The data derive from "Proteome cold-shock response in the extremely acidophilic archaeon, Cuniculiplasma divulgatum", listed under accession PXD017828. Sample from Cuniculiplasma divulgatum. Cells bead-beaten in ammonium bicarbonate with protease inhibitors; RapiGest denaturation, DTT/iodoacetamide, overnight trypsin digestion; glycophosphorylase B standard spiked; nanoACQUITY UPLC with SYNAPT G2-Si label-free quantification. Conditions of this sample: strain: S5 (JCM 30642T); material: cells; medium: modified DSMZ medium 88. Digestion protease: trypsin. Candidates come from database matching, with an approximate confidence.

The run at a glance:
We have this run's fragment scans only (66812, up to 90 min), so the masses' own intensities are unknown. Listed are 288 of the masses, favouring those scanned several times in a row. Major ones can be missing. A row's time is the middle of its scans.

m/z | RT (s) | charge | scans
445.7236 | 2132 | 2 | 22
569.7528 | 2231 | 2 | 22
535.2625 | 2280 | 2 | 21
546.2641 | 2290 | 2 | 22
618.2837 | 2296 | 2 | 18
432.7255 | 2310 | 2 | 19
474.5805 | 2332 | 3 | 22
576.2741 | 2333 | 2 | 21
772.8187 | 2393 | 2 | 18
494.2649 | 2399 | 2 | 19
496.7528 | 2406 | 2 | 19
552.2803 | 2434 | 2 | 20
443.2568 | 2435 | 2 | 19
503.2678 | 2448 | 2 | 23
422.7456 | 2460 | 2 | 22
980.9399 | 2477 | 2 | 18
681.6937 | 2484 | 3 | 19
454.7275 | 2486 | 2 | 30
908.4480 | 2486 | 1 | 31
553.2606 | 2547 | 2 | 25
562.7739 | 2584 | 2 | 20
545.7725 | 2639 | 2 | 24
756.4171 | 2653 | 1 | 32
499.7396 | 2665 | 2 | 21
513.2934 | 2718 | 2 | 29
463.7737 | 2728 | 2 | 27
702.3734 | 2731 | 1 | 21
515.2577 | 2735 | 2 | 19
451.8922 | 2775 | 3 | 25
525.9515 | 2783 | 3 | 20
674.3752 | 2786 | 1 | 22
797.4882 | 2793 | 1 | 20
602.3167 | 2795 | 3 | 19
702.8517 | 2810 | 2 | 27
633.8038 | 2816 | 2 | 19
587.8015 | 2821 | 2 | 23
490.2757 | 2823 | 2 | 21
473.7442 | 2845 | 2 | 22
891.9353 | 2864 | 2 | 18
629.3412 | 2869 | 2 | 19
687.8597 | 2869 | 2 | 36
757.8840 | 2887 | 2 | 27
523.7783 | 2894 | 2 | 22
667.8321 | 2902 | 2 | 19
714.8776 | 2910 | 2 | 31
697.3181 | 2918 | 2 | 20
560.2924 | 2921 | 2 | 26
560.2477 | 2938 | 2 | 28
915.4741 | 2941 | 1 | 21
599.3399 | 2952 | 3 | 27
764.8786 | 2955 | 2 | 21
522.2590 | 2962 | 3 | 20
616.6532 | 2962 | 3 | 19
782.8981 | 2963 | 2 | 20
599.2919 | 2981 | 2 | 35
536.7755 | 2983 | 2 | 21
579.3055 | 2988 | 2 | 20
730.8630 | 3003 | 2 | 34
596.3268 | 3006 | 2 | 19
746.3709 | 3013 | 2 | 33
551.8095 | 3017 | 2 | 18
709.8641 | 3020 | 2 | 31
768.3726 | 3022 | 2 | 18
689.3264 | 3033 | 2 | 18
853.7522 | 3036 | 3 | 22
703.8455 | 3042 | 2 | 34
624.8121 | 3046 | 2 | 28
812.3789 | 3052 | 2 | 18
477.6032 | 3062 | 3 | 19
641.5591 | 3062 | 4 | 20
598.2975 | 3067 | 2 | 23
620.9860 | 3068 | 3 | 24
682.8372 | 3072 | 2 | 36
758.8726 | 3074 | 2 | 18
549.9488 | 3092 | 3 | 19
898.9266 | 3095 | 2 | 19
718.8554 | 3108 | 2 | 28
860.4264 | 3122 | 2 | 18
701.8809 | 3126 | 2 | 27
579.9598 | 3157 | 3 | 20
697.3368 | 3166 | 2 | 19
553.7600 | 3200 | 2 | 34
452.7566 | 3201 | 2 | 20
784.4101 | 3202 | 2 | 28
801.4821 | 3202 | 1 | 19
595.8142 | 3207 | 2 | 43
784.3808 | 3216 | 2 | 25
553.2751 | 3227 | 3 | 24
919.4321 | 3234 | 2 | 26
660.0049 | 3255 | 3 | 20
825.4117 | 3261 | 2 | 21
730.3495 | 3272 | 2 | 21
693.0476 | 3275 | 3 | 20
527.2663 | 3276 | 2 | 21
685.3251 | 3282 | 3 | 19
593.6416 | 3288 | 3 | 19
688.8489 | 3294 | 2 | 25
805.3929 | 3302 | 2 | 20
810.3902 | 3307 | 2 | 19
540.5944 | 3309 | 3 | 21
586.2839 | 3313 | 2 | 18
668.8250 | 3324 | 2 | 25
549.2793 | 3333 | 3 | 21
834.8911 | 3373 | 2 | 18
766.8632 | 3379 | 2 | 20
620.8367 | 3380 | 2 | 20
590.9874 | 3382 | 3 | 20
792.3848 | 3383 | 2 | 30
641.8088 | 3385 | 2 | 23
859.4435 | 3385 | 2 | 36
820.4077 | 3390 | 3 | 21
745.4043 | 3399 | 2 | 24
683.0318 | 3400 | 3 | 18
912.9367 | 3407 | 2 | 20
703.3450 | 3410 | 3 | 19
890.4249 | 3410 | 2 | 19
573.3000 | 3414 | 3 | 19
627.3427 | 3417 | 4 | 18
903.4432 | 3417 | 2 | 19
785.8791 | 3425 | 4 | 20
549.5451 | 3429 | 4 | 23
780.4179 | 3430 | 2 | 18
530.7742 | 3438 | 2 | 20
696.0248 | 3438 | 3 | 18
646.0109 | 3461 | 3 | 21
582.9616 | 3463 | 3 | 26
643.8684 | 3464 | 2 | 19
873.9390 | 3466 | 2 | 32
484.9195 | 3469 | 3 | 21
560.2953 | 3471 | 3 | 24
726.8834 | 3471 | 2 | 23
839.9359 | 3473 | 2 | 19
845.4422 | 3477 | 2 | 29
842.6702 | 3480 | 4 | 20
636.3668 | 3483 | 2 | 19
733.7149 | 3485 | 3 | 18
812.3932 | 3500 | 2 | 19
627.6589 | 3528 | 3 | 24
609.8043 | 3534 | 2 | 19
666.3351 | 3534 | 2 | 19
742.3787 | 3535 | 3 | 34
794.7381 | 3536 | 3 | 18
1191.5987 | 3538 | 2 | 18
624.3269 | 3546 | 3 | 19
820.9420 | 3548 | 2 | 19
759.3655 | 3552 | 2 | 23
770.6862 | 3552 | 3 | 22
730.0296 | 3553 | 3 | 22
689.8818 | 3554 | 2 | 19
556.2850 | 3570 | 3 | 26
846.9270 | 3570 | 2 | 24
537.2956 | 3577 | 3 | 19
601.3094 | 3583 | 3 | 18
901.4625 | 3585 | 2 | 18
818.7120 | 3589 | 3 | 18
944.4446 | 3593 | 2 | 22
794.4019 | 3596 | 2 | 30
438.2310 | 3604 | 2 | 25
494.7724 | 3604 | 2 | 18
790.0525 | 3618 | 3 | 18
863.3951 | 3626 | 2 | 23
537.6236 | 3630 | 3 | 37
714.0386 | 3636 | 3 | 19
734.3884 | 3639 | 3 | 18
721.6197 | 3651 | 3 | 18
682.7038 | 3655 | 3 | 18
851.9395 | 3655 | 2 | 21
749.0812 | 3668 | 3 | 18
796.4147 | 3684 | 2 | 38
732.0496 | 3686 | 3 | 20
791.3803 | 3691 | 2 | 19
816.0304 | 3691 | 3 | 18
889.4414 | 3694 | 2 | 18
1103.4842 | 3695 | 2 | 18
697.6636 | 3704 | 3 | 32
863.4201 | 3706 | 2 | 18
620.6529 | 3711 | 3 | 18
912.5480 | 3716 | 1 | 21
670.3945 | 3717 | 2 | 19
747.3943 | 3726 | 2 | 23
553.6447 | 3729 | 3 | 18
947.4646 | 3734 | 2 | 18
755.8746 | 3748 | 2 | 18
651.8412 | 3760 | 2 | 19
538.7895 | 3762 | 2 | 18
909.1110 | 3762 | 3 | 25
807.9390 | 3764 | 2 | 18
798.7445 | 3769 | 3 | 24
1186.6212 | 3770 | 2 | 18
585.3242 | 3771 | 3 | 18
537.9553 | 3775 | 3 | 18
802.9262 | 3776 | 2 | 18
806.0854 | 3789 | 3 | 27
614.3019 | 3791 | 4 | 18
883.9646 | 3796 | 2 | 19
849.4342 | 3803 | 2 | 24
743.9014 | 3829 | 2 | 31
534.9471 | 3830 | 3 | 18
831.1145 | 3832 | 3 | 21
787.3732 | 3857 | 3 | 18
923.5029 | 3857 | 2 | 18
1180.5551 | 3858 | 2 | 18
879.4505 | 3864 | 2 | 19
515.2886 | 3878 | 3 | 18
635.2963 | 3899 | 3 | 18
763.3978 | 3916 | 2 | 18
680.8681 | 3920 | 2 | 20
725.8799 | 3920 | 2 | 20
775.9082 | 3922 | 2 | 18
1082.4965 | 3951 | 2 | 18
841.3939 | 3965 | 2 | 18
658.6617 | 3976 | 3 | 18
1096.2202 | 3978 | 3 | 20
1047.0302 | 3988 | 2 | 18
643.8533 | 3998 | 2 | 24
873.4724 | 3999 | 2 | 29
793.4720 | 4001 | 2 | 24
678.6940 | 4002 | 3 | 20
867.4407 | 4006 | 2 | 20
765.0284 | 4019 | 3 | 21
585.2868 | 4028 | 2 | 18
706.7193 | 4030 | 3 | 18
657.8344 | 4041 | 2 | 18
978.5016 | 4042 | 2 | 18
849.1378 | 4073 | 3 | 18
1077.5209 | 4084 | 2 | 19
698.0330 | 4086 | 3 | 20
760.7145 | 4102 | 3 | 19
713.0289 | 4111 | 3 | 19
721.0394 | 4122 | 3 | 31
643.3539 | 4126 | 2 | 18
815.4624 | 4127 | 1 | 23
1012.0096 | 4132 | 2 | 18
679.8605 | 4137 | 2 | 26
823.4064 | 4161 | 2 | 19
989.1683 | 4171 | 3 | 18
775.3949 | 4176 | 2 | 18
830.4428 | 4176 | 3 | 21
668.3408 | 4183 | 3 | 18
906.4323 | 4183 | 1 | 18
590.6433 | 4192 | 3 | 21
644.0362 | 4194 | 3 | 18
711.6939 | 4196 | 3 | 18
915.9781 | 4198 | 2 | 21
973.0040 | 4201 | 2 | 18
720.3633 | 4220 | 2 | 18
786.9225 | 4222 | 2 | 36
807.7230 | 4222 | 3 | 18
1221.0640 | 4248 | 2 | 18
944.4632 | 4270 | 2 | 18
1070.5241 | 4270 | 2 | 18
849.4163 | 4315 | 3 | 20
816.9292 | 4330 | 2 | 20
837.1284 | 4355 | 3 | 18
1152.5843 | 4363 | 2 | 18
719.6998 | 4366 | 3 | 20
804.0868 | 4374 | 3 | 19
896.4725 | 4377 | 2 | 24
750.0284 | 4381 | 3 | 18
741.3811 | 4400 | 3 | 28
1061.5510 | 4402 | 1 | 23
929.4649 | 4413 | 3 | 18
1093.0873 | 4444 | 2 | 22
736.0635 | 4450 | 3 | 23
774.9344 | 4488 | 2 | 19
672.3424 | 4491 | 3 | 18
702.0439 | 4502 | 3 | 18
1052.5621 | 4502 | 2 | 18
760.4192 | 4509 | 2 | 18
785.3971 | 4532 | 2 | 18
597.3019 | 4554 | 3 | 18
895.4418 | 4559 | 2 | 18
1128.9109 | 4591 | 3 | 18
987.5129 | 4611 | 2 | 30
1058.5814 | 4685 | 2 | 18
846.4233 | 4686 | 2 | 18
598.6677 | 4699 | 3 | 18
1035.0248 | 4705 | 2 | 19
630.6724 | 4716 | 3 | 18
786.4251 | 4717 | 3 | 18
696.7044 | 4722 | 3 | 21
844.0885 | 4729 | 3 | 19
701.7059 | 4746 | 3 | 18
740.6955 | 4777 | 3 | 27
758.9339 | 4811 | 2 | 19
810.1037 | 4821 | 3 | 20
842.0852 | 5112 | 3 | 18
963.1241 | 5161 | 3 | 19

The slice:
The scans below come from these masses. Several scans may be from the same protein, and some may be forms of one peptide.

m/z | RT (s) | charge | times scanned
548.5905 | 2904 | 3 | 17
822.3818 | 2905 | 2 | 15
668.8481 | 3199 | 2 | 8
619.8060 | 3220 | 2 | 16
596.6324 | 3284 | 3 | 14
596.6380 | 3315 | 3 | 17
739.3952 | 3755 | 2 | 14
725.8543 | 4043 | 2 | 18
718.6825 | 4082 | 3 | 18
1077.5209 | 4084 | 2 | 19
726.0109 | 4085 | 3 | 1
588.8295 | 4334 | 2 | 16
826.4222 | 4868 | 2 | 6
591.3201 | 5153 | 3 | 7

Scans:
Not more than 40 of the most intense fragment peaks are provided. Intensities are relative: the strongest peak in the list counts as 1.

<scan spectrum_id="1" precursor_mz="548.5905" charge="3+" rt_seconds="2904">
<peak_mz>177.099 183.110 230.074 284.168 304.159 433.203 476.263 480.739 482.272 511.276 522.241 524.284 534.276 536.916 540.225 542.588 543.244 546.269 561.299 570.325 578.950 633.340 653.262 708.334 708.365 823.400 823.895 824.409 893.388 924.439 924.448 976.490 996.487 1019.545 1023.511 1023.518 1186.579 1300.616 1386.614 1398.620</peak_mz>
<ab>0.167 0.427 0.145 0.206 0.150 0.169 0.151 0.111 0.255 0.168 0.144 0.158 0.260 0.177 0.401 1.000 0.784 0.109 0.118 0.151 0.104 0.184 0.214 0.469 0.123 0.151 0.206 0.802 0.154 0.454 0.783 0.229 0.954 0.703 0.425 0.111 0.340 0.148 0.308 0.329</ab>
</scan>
Suggested sequence: EVDNYVTDFKEER
Confidence in the match: 99%
Protein: DNA-directed RNA polymerase subunit Rpo1N (rpo1N, A0A1N5VUE4)
What each peak is: 542.588 (precursor-H2O+++); 708.334 (y11++); 924.439 (y7); 1023.511 (y8); 1186.579 (y9); 1398.620 (y11-NH3); 433.203 (y3); 823.400 (y6); 304.159 (y2); 1300.616 (y10); 708.365 (y5); 561.299 (y4)

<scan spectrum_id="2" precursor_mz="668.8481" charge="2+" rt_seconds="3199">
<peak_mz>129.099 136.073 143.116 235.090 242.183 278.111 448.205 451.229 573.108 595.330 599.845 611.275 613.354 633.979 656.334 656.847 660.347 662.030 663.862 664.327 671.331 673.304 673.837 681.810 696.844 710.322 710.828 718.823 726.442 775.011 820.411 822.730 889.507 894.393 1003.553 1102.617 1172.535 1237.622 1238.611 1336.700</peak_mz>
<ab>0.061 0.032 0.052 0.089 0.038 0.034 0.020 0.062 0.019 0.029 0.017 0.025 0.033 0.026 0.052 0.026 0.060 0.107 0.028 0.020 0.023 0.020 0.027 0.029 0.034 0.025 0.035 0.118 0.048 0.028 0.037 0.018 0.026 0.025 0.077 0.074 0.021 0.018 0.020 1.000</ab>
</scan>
Suggested sequence: VISIAELDSDFK
Confidence in the match: 90%
Protein: Uncharacterized protein (CPM_1217, A0A1R4A7T3)
What each peak is: 1336.700 (precursor); 660.347 (precursor-NH3++); 726.442 (b7); 613.354 (b6); 611.275 (y5); 1237.622 (y11)

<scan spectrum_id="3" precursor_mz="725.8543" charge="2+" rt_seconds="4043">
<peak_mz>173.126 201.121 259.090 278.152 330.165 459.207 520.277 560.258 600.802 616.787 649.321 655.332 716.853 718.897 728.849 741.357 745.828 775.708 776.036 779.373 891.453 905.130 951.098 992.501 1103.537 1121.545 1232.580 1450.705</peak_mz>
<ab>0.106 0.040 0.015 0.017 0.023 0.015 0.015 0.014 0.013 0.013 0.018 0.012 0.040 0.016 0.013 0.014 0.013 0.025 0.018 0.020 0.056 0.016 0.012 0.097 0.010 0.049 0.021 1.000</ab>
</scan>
Suggested sequence: SIEETLEEEIMK
Confidence in the match: 99%
Protein: DNA-directed RNA polymerase subunit Rpo1N (rpo1N, A0A1N5VUE4)
What each peak is: 1450.705 (precursor); 173.126 (a2); 992.501 (y8); 891.453 (y7); 1121.545 (y9); 201.121 (b2); 716.853 (precursor-H2O++); 330.165 (b3); 1232.580 (y10-H2O); 649.321 (y5); 278.152 (y2); 520.277 (y4); 459.207 (b4); 560.258 (b5); 616.787 (y10-H2O++); 655.332 (b6-H2O); 1103.537 (y9-H2O)

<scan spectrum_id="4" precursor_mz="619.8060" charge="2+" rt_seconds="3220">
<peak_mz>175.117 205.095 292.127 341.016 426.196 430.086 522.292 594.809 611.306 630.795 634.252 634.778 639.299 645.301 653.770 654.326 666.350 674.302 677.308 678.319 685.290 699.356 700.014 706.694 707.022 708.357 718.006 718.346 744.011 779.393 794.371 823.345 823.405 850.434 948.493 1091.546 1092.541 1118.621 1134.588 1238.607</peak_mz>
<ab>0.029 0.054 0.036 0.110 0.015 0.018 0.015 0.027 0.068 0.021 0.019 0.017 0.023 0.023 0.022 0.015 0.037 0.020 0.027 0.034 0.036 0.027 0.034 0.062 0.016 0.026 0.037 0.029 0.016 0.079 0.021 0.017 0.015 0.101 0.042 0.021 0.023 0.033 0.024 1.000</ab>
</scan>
Suggested sequence: FGSPAAADFIDK
Confidence in the match: 90%
Protein: DNA-directed RNA polymerase subunit Rpo1N (rpo1N, A0A1N5VUE4)
What each peak is: 1238.607 (precursor); 850.434 (y8); 779.393 (y7); 205.095 (b2); 292.127 (b3); 708.357 (y6); 1092.541 (y11 13C); 1091.546 (y11); 522.292 (y4)

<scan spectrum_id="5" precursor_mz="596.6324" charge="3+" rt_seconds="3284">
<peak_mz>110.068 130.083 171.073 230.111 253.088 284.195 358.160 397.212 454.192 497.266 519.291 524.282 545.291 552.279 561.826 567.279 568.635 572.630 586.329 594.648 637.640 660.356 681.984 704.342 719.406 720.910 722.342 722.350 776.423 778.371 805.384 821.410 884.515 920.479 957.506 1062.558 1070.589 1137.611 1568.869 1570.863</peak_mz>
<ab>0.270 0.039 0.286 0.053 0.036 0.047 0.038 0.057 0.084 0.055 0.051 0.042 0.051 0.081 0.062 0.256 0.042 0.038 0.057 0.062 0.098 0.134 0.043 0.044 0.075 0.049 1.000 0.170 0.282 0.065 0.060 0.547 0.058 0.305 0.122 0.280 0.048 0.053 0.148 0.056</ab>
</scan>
Suggested sequence: MIHGTIDETAISPFAGK
Confidence in the match: 60%
Protein: DNA-directed RNA polymerase subunit Rpo1N (rpo1N, A0A1N5VUE4), if the peptide is right
What each peak is: 821.410 (b16++); 719.406 (y7); 519.291 (y5)

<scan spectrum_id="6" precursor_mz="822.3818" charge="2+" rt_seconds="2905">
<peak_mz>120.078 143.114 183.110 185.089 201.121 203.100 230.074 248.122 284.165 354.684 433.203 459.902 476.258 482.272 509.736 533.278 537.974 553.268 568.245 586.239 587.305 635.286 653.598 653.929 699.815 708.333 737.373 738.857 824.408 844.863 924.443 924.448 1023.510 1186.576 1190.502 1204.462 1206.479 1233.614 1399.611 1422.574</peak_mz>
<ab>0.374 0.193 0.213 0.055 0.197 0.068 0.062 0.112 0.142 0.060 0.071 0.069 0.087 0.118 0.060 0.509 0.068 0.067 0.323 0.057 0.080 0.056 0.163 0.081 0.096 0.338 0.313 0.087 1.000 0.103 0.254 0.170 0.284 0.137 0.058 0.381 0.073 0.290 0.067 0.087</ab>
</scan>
The same neutral mass as scan 1, at another charge and at about the same time. Shared peaks include that scan's y3, y7, y8, y9 and y11++.
Suggested sequence: EVDNYVTDFKEER
Confidence in the match: 90%
Protein: DNA-directed RNA polymerase subunit Rpo1N (rpo1N, A0A1N5VUE4)
What each peak is: 708.333 (y11++); 1023.510 (y8); 924.443 (y7); 201.121 (a2); 1186.576 (y9); 699.815 (y11-NH3++); 433.203 (y3)

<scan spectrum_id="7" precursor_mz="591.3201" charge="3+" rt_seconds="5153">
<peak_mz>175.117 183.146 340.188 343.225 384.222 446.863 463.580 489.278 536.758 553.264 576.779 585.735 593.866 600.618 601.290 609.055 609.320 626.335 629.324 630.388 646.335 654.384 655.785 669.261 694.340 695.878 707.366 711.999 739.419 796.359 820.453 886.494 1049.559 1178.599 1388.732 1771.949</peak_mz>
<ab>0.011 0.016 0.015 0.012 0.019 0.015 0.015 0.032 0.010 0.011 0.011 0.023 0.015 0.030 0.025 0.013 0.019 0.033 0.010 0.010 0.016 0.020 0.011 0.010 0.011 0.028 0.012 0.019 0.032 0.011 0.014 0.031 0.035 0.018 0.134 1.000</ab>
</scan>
Suggested sequence: VGLNPLEYFLHSIGGR
Confidence in the match: 99%
Protein: DNA-directed RNA polymerase subunit Rpo1N (rpo1N, A0A1N5VUE4)
What each peak is: 1771.949 (precursor); 1388.732 (y12); 1049.559 (y9); 626.335 (y6); 489.278 (y5); 739.419 (y7); 886.494 (y8); 384.222 (b4); 609.320 (y6-NH3); 1178.599 (y10); 646.335 (y11++); 340.188 (internal PLE); 553.264 (internal LEYF); 175.117 (y1)

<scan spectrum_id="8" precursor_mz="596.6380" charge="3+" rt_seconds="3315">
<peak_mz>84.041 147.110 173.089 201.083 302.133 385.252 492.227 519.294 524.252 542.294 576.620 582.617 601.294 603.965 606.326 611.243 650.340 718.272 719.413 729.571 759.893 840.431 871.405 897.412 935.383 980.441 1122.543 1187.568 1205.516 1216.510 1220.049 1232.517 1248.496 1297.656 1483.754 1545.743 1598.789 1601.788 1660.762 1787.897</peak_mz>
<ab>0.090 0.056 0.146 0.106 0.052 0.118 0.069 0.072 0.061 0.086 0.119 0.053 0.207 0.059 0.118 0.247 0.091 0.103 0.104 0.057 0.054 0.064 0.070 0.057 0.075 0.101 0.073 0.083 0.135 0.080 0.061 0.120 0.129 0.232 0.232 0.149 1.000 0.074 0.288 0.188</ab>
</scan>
Suggested sequence: MIHGTIDETAISPFAGK
Confidence in the match: 90%
Protein: DNA-directed RNA polymerase subunit Rpo1N (rpo1N, A0A1N5VUE4)
What each peak is: 1787.897 (precursor); 606.326 (y6); 719.413 (y7); 980.441 (b9-H2O); 519.294 (y5); 897.412 (b8)

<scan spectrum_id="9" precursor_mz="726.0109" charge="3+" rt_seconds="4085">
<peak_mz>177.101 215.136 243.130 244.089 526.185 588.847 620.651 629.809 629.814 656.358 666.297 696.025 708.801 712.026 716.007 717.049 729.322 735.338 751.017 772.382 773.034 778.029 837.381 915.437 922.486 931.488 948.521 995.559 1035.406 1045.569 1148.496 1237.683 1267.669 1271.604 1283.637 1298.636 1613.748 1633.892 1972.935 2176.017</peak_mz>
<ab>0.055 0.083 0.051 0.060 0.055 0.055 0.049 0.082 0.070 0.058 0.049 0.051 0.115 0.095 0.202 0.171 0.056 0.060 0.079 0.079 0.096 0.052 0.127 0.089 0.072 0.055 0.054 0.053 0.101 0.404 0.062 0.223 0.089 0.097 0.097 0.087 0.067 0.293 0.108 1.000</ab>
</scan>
Suggested sequence: GFSTGIGDYDIPENAISEIR plus a sodium ion in place of a proton (+21.982 Da), site not determined
Confidence in the match: 40%
Protein: DNA-directed RNA polymerase subunit Rpo1N (rpo1N, A0A1N5VUE4), if the peptide is right
What each peak is: 2176.017 (precursor); 1035.406 (b10); 1613.748 (y14); 1148.496 (b11); 735.338 (b8); 177.101 (a2); 931.488 (y8)

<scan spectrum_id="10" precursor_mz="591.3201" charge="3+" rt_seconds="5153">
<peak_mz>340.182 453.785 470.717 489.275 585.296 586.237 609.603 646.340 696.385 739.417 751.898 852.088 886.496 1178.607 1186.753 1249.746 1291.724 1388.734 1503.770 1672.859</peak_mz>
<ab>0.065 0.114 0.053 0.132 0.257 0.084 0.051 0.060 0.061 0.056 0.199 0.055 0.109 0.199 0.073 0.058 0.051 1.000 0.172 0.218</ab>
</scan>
The same precursor as scan 7 and at about the same time. Recurring here: scan 7's y5, y7, y8, y10, y11++ and y12.
Suggested sequence: VGLNPLEYFLHSIGGR
Confidence in the match: 99%
Protein: DNA-directed RNA polymerase subunit Rpo1N (rpo1N, A0A1N5VUE4)
What each peak is: 1388.734 (y12); 1672.859 (y15); 751.898 (y13++); 1178.607 (y10); 489.275 (y5); 886.496 (y8); 646.340 (y11++); 739.417 (y7)

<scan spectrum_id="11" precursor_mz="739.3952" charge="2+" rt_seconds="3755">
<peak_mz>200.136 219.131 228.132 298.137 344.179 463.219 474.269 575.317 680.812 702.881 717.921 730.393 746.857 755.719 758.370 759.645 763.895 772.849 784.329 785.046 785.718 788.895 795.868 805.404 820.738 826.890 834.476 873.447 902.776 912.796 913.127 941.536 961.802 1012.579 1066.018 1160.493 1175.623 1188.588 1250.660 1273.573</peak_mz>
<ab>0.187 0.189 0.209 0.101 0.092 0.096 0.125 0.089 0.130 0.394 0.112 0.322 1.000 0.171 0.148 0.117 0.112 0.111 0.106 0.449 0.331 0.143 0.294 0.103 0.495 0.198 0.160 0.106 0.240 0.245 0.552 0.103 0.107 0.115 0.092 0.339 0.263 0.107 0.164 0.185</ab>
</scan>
Suggested sequence: QVTDTVGEIIQFK
Confidence in the match: 90%
Protein: DNA-directed RNA polymerase subunit Rpo1N (rpo1N, A0A1N5VUE4)
What each peak is: 730.393 (precursor-H2O++); 228.132 (b2); 200.136 (a2); 1250.660 (y11); 834.476 (y7); 575.317 (y10++)

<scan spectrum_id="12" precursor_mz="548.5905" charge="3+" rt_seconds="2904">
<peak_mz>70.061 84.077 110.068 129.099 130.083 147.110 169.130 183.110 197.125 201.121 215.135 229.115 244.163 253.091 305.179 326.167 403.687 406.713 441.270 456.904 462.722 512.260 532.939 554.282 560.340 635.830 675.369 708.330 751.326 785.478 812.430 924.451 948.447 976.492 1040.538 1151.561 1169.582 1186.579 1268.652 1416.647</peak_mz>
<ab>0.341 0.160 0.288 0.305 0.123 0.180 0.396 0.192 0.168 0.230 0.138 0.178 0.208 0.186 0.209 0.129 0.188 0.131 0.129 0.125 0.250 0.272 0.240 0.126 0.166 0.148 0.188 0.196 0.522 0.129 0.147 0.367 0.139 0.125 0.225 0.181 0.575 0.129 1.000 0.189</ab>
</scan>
The same precursor as scan 1 and at about the same time. The peaks in common include that scan's y7, y9 and y11++.
Suggested sequence: EVDNYVTDFKEER
Confidence in the match: 90%
Protein: DNA-directed RNA polymerase subunit Rpo1N (rpo1N, A0A1N5VUE4)
What each peak is: 924.451 (y7); 512.260 (y8++); 462.722 (y7++); 201.121 (a2); 708.330 (y11++); 403.687 (y6-NH3++); 229.115 (b2); 1186.579 (y9)

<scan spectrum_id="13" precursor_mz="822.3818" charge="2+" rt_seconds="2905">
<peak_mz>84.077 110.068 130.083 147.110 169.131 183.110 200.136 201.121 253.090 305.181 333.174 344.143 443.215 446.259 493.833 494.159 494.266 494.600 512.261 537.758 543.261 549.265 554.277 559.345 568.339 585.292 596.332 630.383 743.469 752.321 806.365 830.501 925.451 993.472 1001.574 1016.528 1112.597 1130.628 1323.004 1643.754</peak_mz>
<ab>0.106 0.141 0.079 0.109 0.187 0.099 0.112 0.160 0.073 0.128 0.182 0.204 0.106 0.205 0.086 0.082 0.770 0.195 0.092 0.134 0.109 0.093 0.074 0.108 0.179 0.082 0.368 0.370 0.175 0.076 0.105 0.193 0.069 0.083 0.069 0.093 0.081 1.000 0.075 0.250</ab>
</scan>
Suggested sequence: EVDNYVTDFKEER
Confidence in the match: 60%
Protein: DNA-directed RNA polymerase subunit Rpo1N (rpo1N, A0A1N5VUE4), if the peptide is right
What each peak is: 1643.754 (precursor); 344.143 (b3); 201.121 (a2); 806.365 (y6-NH3); 512.261 (y8++)

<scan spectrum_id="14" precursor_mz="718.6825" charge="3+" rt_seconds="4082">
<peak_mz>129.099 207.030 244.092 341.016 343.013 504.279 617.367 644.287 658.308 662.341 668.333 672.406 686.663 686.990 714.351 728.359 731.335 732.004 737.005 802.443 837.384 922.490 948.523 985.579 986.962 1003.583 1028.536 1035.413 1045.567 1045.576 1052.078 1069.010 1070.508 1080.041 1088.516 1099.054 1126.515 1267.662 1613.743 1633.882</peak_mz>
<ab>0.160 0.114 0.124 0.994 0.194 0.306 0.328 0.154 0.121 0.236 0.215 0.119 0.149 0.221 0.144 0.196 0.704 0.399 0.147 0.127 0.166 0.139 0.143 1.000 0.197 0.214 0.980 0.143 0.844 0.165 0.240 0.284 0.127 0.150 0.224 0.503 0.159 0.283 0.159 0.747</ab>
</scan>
Suggested sequence: GFSTGIGDYDIPENAISEIR
Confidence in the match: 60%
Protein: DNA-directed RNA polymerase subunit Rpo1N (rpo1N, A0A1N5VUE4), if the peptide is right
What each peak is: 1028.536 (y9); 617.367 (y5); 504.279 (y4); 1126.515 (b11); 802.443 (y7)

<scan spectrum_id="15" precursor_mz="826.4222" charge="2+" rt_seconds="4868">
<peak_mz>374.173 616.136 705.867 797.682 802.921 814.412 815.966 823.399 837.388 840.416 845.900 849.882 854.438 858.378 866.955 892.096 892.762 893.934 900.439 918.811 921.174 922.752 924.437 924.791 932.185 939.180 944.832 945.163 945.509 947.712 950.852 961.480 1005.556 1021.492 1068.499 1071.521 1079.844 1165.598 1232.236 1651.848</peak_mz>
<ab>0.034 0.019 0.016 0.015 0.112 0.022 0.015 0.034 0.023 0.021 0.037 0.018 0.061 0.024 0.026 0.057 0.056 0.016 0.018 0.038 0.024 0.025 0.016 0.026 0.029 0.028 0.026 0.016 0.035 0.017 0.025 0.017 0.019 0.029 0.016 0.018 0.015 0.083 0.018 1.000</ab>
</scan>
Suggested sequence: LEMIC(cam)LFGLDALEK
Confidence in the match: 60%
Protein: Pepsin-like aspartate protease (CSP5_1221, A0A1N5V3W6), if the peptide is right
What each peak is: 1651.848 (precursor); 1165.598 (y10); 374.173 (b3); 1005.556 (y9)

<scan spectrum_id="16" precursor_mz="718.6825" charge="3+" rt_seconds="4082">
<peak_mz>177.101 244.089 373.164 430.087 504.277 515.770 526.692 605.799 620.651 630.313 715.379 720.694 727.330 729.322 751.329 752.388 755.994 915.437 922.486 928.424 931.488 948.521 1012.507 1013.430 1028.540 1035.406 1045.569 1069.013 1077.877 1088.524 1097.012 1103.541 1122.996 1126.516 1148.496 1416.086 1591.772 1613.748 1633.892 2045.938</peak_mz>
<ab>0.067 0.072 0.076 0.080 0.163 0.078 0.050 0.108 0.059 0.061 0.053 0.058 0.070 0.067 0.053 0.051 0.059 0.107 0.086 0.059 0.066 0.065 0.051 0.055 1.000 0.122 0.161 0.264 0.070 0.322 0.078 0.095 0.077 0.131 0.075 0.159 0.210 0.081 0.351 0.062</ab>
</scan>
Suggested sequence: GFSTGIGDYDIPENAISEIR
Confidence in the match: 90%
Protein: DNA-directed RNA polymerase subunit Rpo1N (rpo1N, A0A1N5VUE4)
What each peak is: 1028.540 (y9); 1591.772 (y14); 504.277 (y4); 1126.516 (b11); 177.101 (a2); 931.488 (y8); 1013.430 (b10)

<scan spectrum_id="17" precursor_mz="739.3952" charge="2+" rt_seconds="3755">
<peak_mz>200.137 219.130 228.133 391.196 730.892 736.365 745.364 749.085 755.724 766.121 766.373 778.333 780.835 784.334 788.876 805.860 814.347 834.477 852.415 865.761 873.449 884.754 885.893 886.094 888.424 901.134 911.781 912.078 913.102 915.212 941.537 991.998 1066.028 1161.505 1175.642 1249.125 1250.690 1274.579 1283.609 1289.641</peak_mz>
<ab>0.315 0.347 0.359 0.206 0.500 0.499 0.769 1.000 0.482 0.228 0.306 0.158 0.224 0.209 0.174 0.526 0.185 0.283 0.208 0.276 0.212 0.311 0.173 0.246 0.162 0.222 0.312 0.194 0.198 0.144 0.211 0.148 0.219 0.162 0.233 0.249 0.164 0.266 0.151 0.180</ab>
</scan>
Suggested sequence: QVTDTVGEIIQFK
Confidence in the match: 60%
Protein: DNA-directed RNA polymerase subunit Rpo1N (rpo1N, A0A1N5VUE4), if the peptide is right
What each peak is: 730.892 (precursor-NH3++); 228.133 (b2); 200.137 (a2); 834.477 (y7)

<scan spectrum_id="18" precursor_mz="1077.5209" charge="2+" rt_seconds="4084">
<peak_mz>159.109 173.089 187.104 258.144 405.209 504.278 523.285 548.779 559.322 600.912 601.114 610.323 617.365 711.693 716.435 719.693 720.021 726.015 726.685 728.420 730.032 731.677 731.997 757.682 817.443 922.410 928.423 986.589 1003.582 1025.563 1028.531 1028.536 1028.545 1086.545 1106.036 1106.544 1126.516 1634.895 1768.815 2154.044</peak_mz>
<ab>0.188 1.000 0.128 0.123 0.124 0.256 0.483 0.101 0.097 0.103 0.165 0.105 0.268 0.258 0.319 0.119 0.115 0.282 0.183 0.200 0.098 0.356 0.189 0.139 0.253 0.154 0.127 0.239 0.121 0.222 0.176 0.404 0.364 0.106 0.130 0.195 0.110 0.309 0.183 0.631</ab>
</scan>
The same neutral mass as scan 16, at another charge and at about the same time. Recurring here: scan 16's b11, y4 and y9.
Suggested sequence: GFSTGIGDYDIPENAISEIR
Confidence in the match: 60%
Protein: DNA-directed RNA polymerase subunit Rpo1N (rpo1N, A0A1N5VUE4), if the peptide is right
What each peak is: 2154.044 (precursor); 1028.536 (y9); 617.365 (y5); 504.278 (y4); 1126.516 (b11)

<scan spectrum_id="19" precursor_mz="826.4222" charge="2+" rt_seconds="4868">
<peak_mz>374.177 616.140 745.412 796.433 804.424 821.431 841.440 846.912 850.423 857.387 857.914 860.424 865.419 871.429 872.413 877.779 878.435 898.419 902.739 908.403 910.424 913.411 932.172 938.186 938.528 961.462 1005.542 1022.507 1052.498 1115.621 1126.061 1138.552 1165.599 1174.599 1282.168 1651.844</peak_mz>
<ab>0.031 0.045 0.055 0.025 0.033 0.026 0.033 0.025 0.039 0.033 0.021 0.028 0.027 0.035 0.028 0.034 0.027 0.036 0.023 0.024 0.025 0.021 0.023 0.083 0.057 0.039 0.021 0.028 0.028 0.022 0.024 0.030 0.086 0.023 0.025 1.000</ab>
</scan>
Suggested sequence: LEMIC(cam)LFGLDALEK
Confidence in the match: 90%
Protein: Pepsin-like aspartate protease (CSP5_1221, A0A1N5V3W6)
What each peak is: 1651.844 (precursor); 1165.599 (y10); 745.412 (y7); 374.177 (b3); 1005.542 (y9)

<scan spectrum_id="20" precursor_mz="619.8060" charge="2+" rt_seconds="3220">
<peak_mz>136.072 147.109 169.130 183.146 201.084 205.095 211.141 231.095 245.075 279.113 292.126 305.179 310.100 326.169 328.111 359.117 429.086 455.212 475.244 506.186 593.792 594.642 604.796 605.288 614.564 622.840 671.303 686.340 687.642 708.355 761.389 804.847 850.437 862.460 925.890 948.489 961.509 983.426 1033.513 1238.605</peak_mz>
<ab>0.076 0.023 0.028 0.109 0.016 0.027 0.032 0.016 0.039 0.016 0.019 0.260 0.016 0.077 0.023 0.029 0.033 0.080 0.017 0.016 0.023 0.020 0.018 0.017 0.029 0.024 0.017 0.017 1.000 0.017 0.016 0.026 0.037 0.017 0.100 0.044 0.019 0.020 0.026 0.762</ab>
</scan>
The same precursor as scan 4 and at about the same time. Shared peaks include that scan's b2, b3, y6 and y8.
Suggested sequence: FGSPAAADFIDK
Confidence in the match: 90%
Protein: DNA-directed RNA polymerase subunit Rpo1N (rpo1N, A0A1N5VUE4)
What each peak is: 1238.605 (precursor); 850.437 (y8); 205.095 (b2); 292.126 (b3); 708.355 (y6); 761.389 (y7-H2O)

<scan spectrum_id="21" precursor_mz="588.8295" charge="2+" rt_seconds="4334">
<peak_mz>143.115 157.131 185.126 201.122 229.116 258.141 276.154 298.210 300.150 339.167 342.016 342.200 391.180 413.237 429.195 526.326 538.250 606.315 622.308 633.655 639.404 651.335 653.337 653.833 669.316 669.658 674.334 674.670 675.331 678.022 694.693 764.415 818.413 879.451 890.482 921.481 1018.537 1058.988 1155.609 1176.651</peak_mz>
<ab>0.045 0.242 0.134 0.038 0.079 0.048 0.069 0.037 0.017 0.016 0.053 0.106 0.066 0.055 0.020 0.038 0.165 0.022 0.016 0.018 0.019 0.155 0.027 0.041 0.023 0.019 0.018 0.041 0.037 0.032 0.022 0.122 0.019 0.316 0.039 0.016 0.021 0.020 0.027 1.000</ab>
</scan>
Suggested sequence: AIIDLIFDEK
Confidence in the match: 99%
Protein: Pepsin-like aspartate protease (CSP5_1221, A0A1N5V3W6)
What each peak is: 1176.651 (precursor); 879.451 (y7); 157.131 (a2); 538.250 (y4); 651.335 (y5); 185.126 (b2); 764.415 (y6); 342.200 (internal IID); 229.116 (internal ID); 276.154 (y2); 391.180 (y3); 413.237 (b4); 258.141 (y2-H2O); 201.122 (internal ID-CO); 526.326 (b5); 298.210 (b3); 639.404 (b6)

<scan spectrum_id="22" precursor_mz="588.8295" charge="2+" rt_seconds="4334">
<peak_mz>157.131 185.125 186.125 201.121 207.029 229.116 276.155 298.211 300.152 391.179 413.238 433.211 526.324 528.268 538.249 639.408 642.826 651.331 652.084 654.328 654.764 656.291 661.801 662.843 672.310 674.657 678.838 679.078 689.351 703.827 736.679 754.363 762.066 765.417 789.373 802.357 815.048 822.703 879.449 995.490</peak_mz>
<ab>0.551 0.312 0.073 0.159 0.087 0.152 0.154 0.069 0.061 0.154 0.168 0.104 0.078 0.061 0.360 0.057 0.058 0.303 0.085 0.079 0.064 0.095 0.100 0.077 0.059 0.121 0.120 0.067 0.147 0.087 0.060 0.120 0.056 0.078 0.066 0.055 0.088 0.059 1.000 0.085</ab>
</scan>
Same precursor as scan 21 and at about the same time. Shared peaks include that scan's b4, b5, b6, y2, y3, y4, y5 and y7.
Suggested sequence: AIIDLIFDEK
Confidence in the match: 99%
Protein: Pepsin-like aspartate protease (CSP5_1221, A0A1N5V3W6)
What each peak is: 879.449 (y7); 157.131 (a2); 538.249 (y4); 185.125 (b2); 651.331 (y5); 413.238 (b4); 201.121 (internal ID-CO); 276.155 (y2); 391.179 (y3); 229.116 (internal ID); 526.324 (b5); 298.211 (b3); 639.408 (b6)

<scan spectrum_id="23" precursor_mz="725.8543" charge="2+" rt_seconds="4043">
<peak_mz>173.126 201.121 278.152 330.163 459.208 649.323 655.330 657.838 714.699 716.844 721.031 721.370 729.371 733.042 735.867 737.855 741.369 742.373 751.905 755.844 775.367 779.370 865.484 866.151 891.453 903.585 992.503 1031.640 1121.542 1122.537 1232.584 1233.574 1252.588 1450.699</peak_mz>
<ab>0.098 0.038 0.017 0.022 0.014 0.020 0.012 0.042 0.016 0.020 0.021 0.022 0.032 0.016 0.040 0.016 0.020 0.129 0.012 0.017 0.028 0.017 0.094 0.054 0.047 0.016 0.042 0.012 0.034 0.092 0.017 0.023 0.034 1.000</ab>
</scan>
Same precursor as scan 3 and at about the same time. The peaks in common include scan 3's b2, b3, b4, y2, y5, y7, y8 and y9.
Suggested sequence: SIEETLEEEIMK
Confidence in the match: 99%
Protein: DNA-directed RNA polymerase subunit Rpo1N (rpo1N, A0A1N5VUE4)
What each peak is: 1450.699 (precursor); 173.126 (a2); 891.453 (y7); 992.503 (y8); 201.121 (b2); 1121.542 (y9); 1233.574 (y10-NH3); 330.163 (b3); 716.844 (precursor-H2O++); 649.323 (y5); 1232.584 (y10-H2O); 278.152 (y2); 459.208 (b4); 655.330 (b6-H2O)

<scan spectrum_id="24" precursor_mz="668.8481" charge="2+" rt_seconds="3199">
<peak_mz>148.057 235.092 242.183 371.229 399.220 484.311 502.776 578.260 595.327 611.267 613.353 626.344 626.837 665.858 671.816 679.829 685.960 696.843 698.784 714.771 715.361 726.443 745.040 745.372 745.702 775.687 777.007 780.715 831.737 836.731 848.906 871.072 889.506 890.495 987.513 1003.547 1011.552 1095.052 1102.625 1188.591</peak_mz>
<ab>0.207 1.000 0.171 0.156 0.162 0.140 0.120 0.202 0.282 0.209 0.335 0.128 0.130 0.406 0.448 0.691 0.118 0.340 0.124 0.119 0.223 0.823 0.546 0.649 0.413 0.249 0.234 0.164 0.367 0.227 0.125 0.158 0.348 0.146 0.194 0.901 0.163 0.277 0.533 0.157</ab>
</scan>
Same precursor as scan 2 and at about the same time. The peaks in common include scan 2's b6, b7 and y5.
Suggested sequence: VISIAELDSDFK
Confidence in the match: 80%
Protein: Uncharacterized protein (CPM_1217, A0A1R4A7T3), if the peptide is right
What each peak is: 726.443 (b7); 613.353 (b6); 611.267 (y5); 484.311 (b5)

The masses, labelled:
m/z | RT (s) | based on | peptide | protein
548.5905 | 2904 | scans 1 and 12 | EVDNYVTDFKEER | rpo1N
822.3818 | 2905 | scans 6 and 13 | EVDNYVTDFKEER | rpo1N
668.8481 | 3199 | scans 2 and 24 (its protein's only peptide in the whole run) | VISIAELDSDFK | Uncharacterized protein (A0A1R4A7T3) (rests on one peptide)
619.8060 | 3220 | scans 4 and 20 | FGSPAAADFIDK | rpo1N
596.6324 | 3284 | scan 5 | MIHGTIDETAISPFAGK (uncertain) | rpo1N, if the peptide is right
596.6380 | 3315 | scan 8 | MIHGTIDETAISPFAGK | rpo1N
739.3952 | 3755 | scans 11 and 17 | QVTDTVGEIIQFK | rpo1N
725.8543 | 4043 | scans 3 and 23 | SIEETLEEEIMK | rpo1N
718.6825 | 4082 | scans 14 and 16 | GFSTGIGDYDIPENAISEIR | rpo1N
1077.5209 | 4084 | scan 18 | GFSTGIGDYDIPENAISEIR (uncertain) | rpo1N, if the peptide is right
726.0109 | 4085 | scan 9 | GFSTGIGDYDIPENAISEIR and a sodium ion in place of a proton (+21.982 Da), position not fixed by the fragments (only a guess) | rpo1N, if the peptide is right
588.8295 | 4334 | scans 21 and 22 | AIIDLIFDEK | Pepsin-like aspartate protease (A0A1N5V3W6)
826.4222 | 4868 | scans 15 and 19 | LEMIC(cam)LFGLDALEK | Pepsin-like aspartate protease (A0A1N5V3W6)
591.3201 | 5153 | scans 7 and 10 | VGLNPLEYFLHSIGGR | rpo1N

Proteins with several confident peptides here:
- Scans 1, 3, 4, 6, 7, 8, 10, 11, 12, 16, 20 and 23: 7 peptides of DNA-directed RNA polymerase subunit Rpo1N (rpo1N, A0A1N5VUE4). These scans cover residues 614-630, 639-650, 663-682, 691-703, 711-722, 808-823 and 857-869 of its 900 residues. Scans 5, 9, 13, 14, 17 and 18 may belong here too.
- Scans 19, 21 and 22: 2 peptides of Pepsin-like aspartate protease (CSP5_1221, A0A1N5V3W6). These scans cover residues 2-11 and 136-149 of its 167 residues. Scan 15 may belong here too.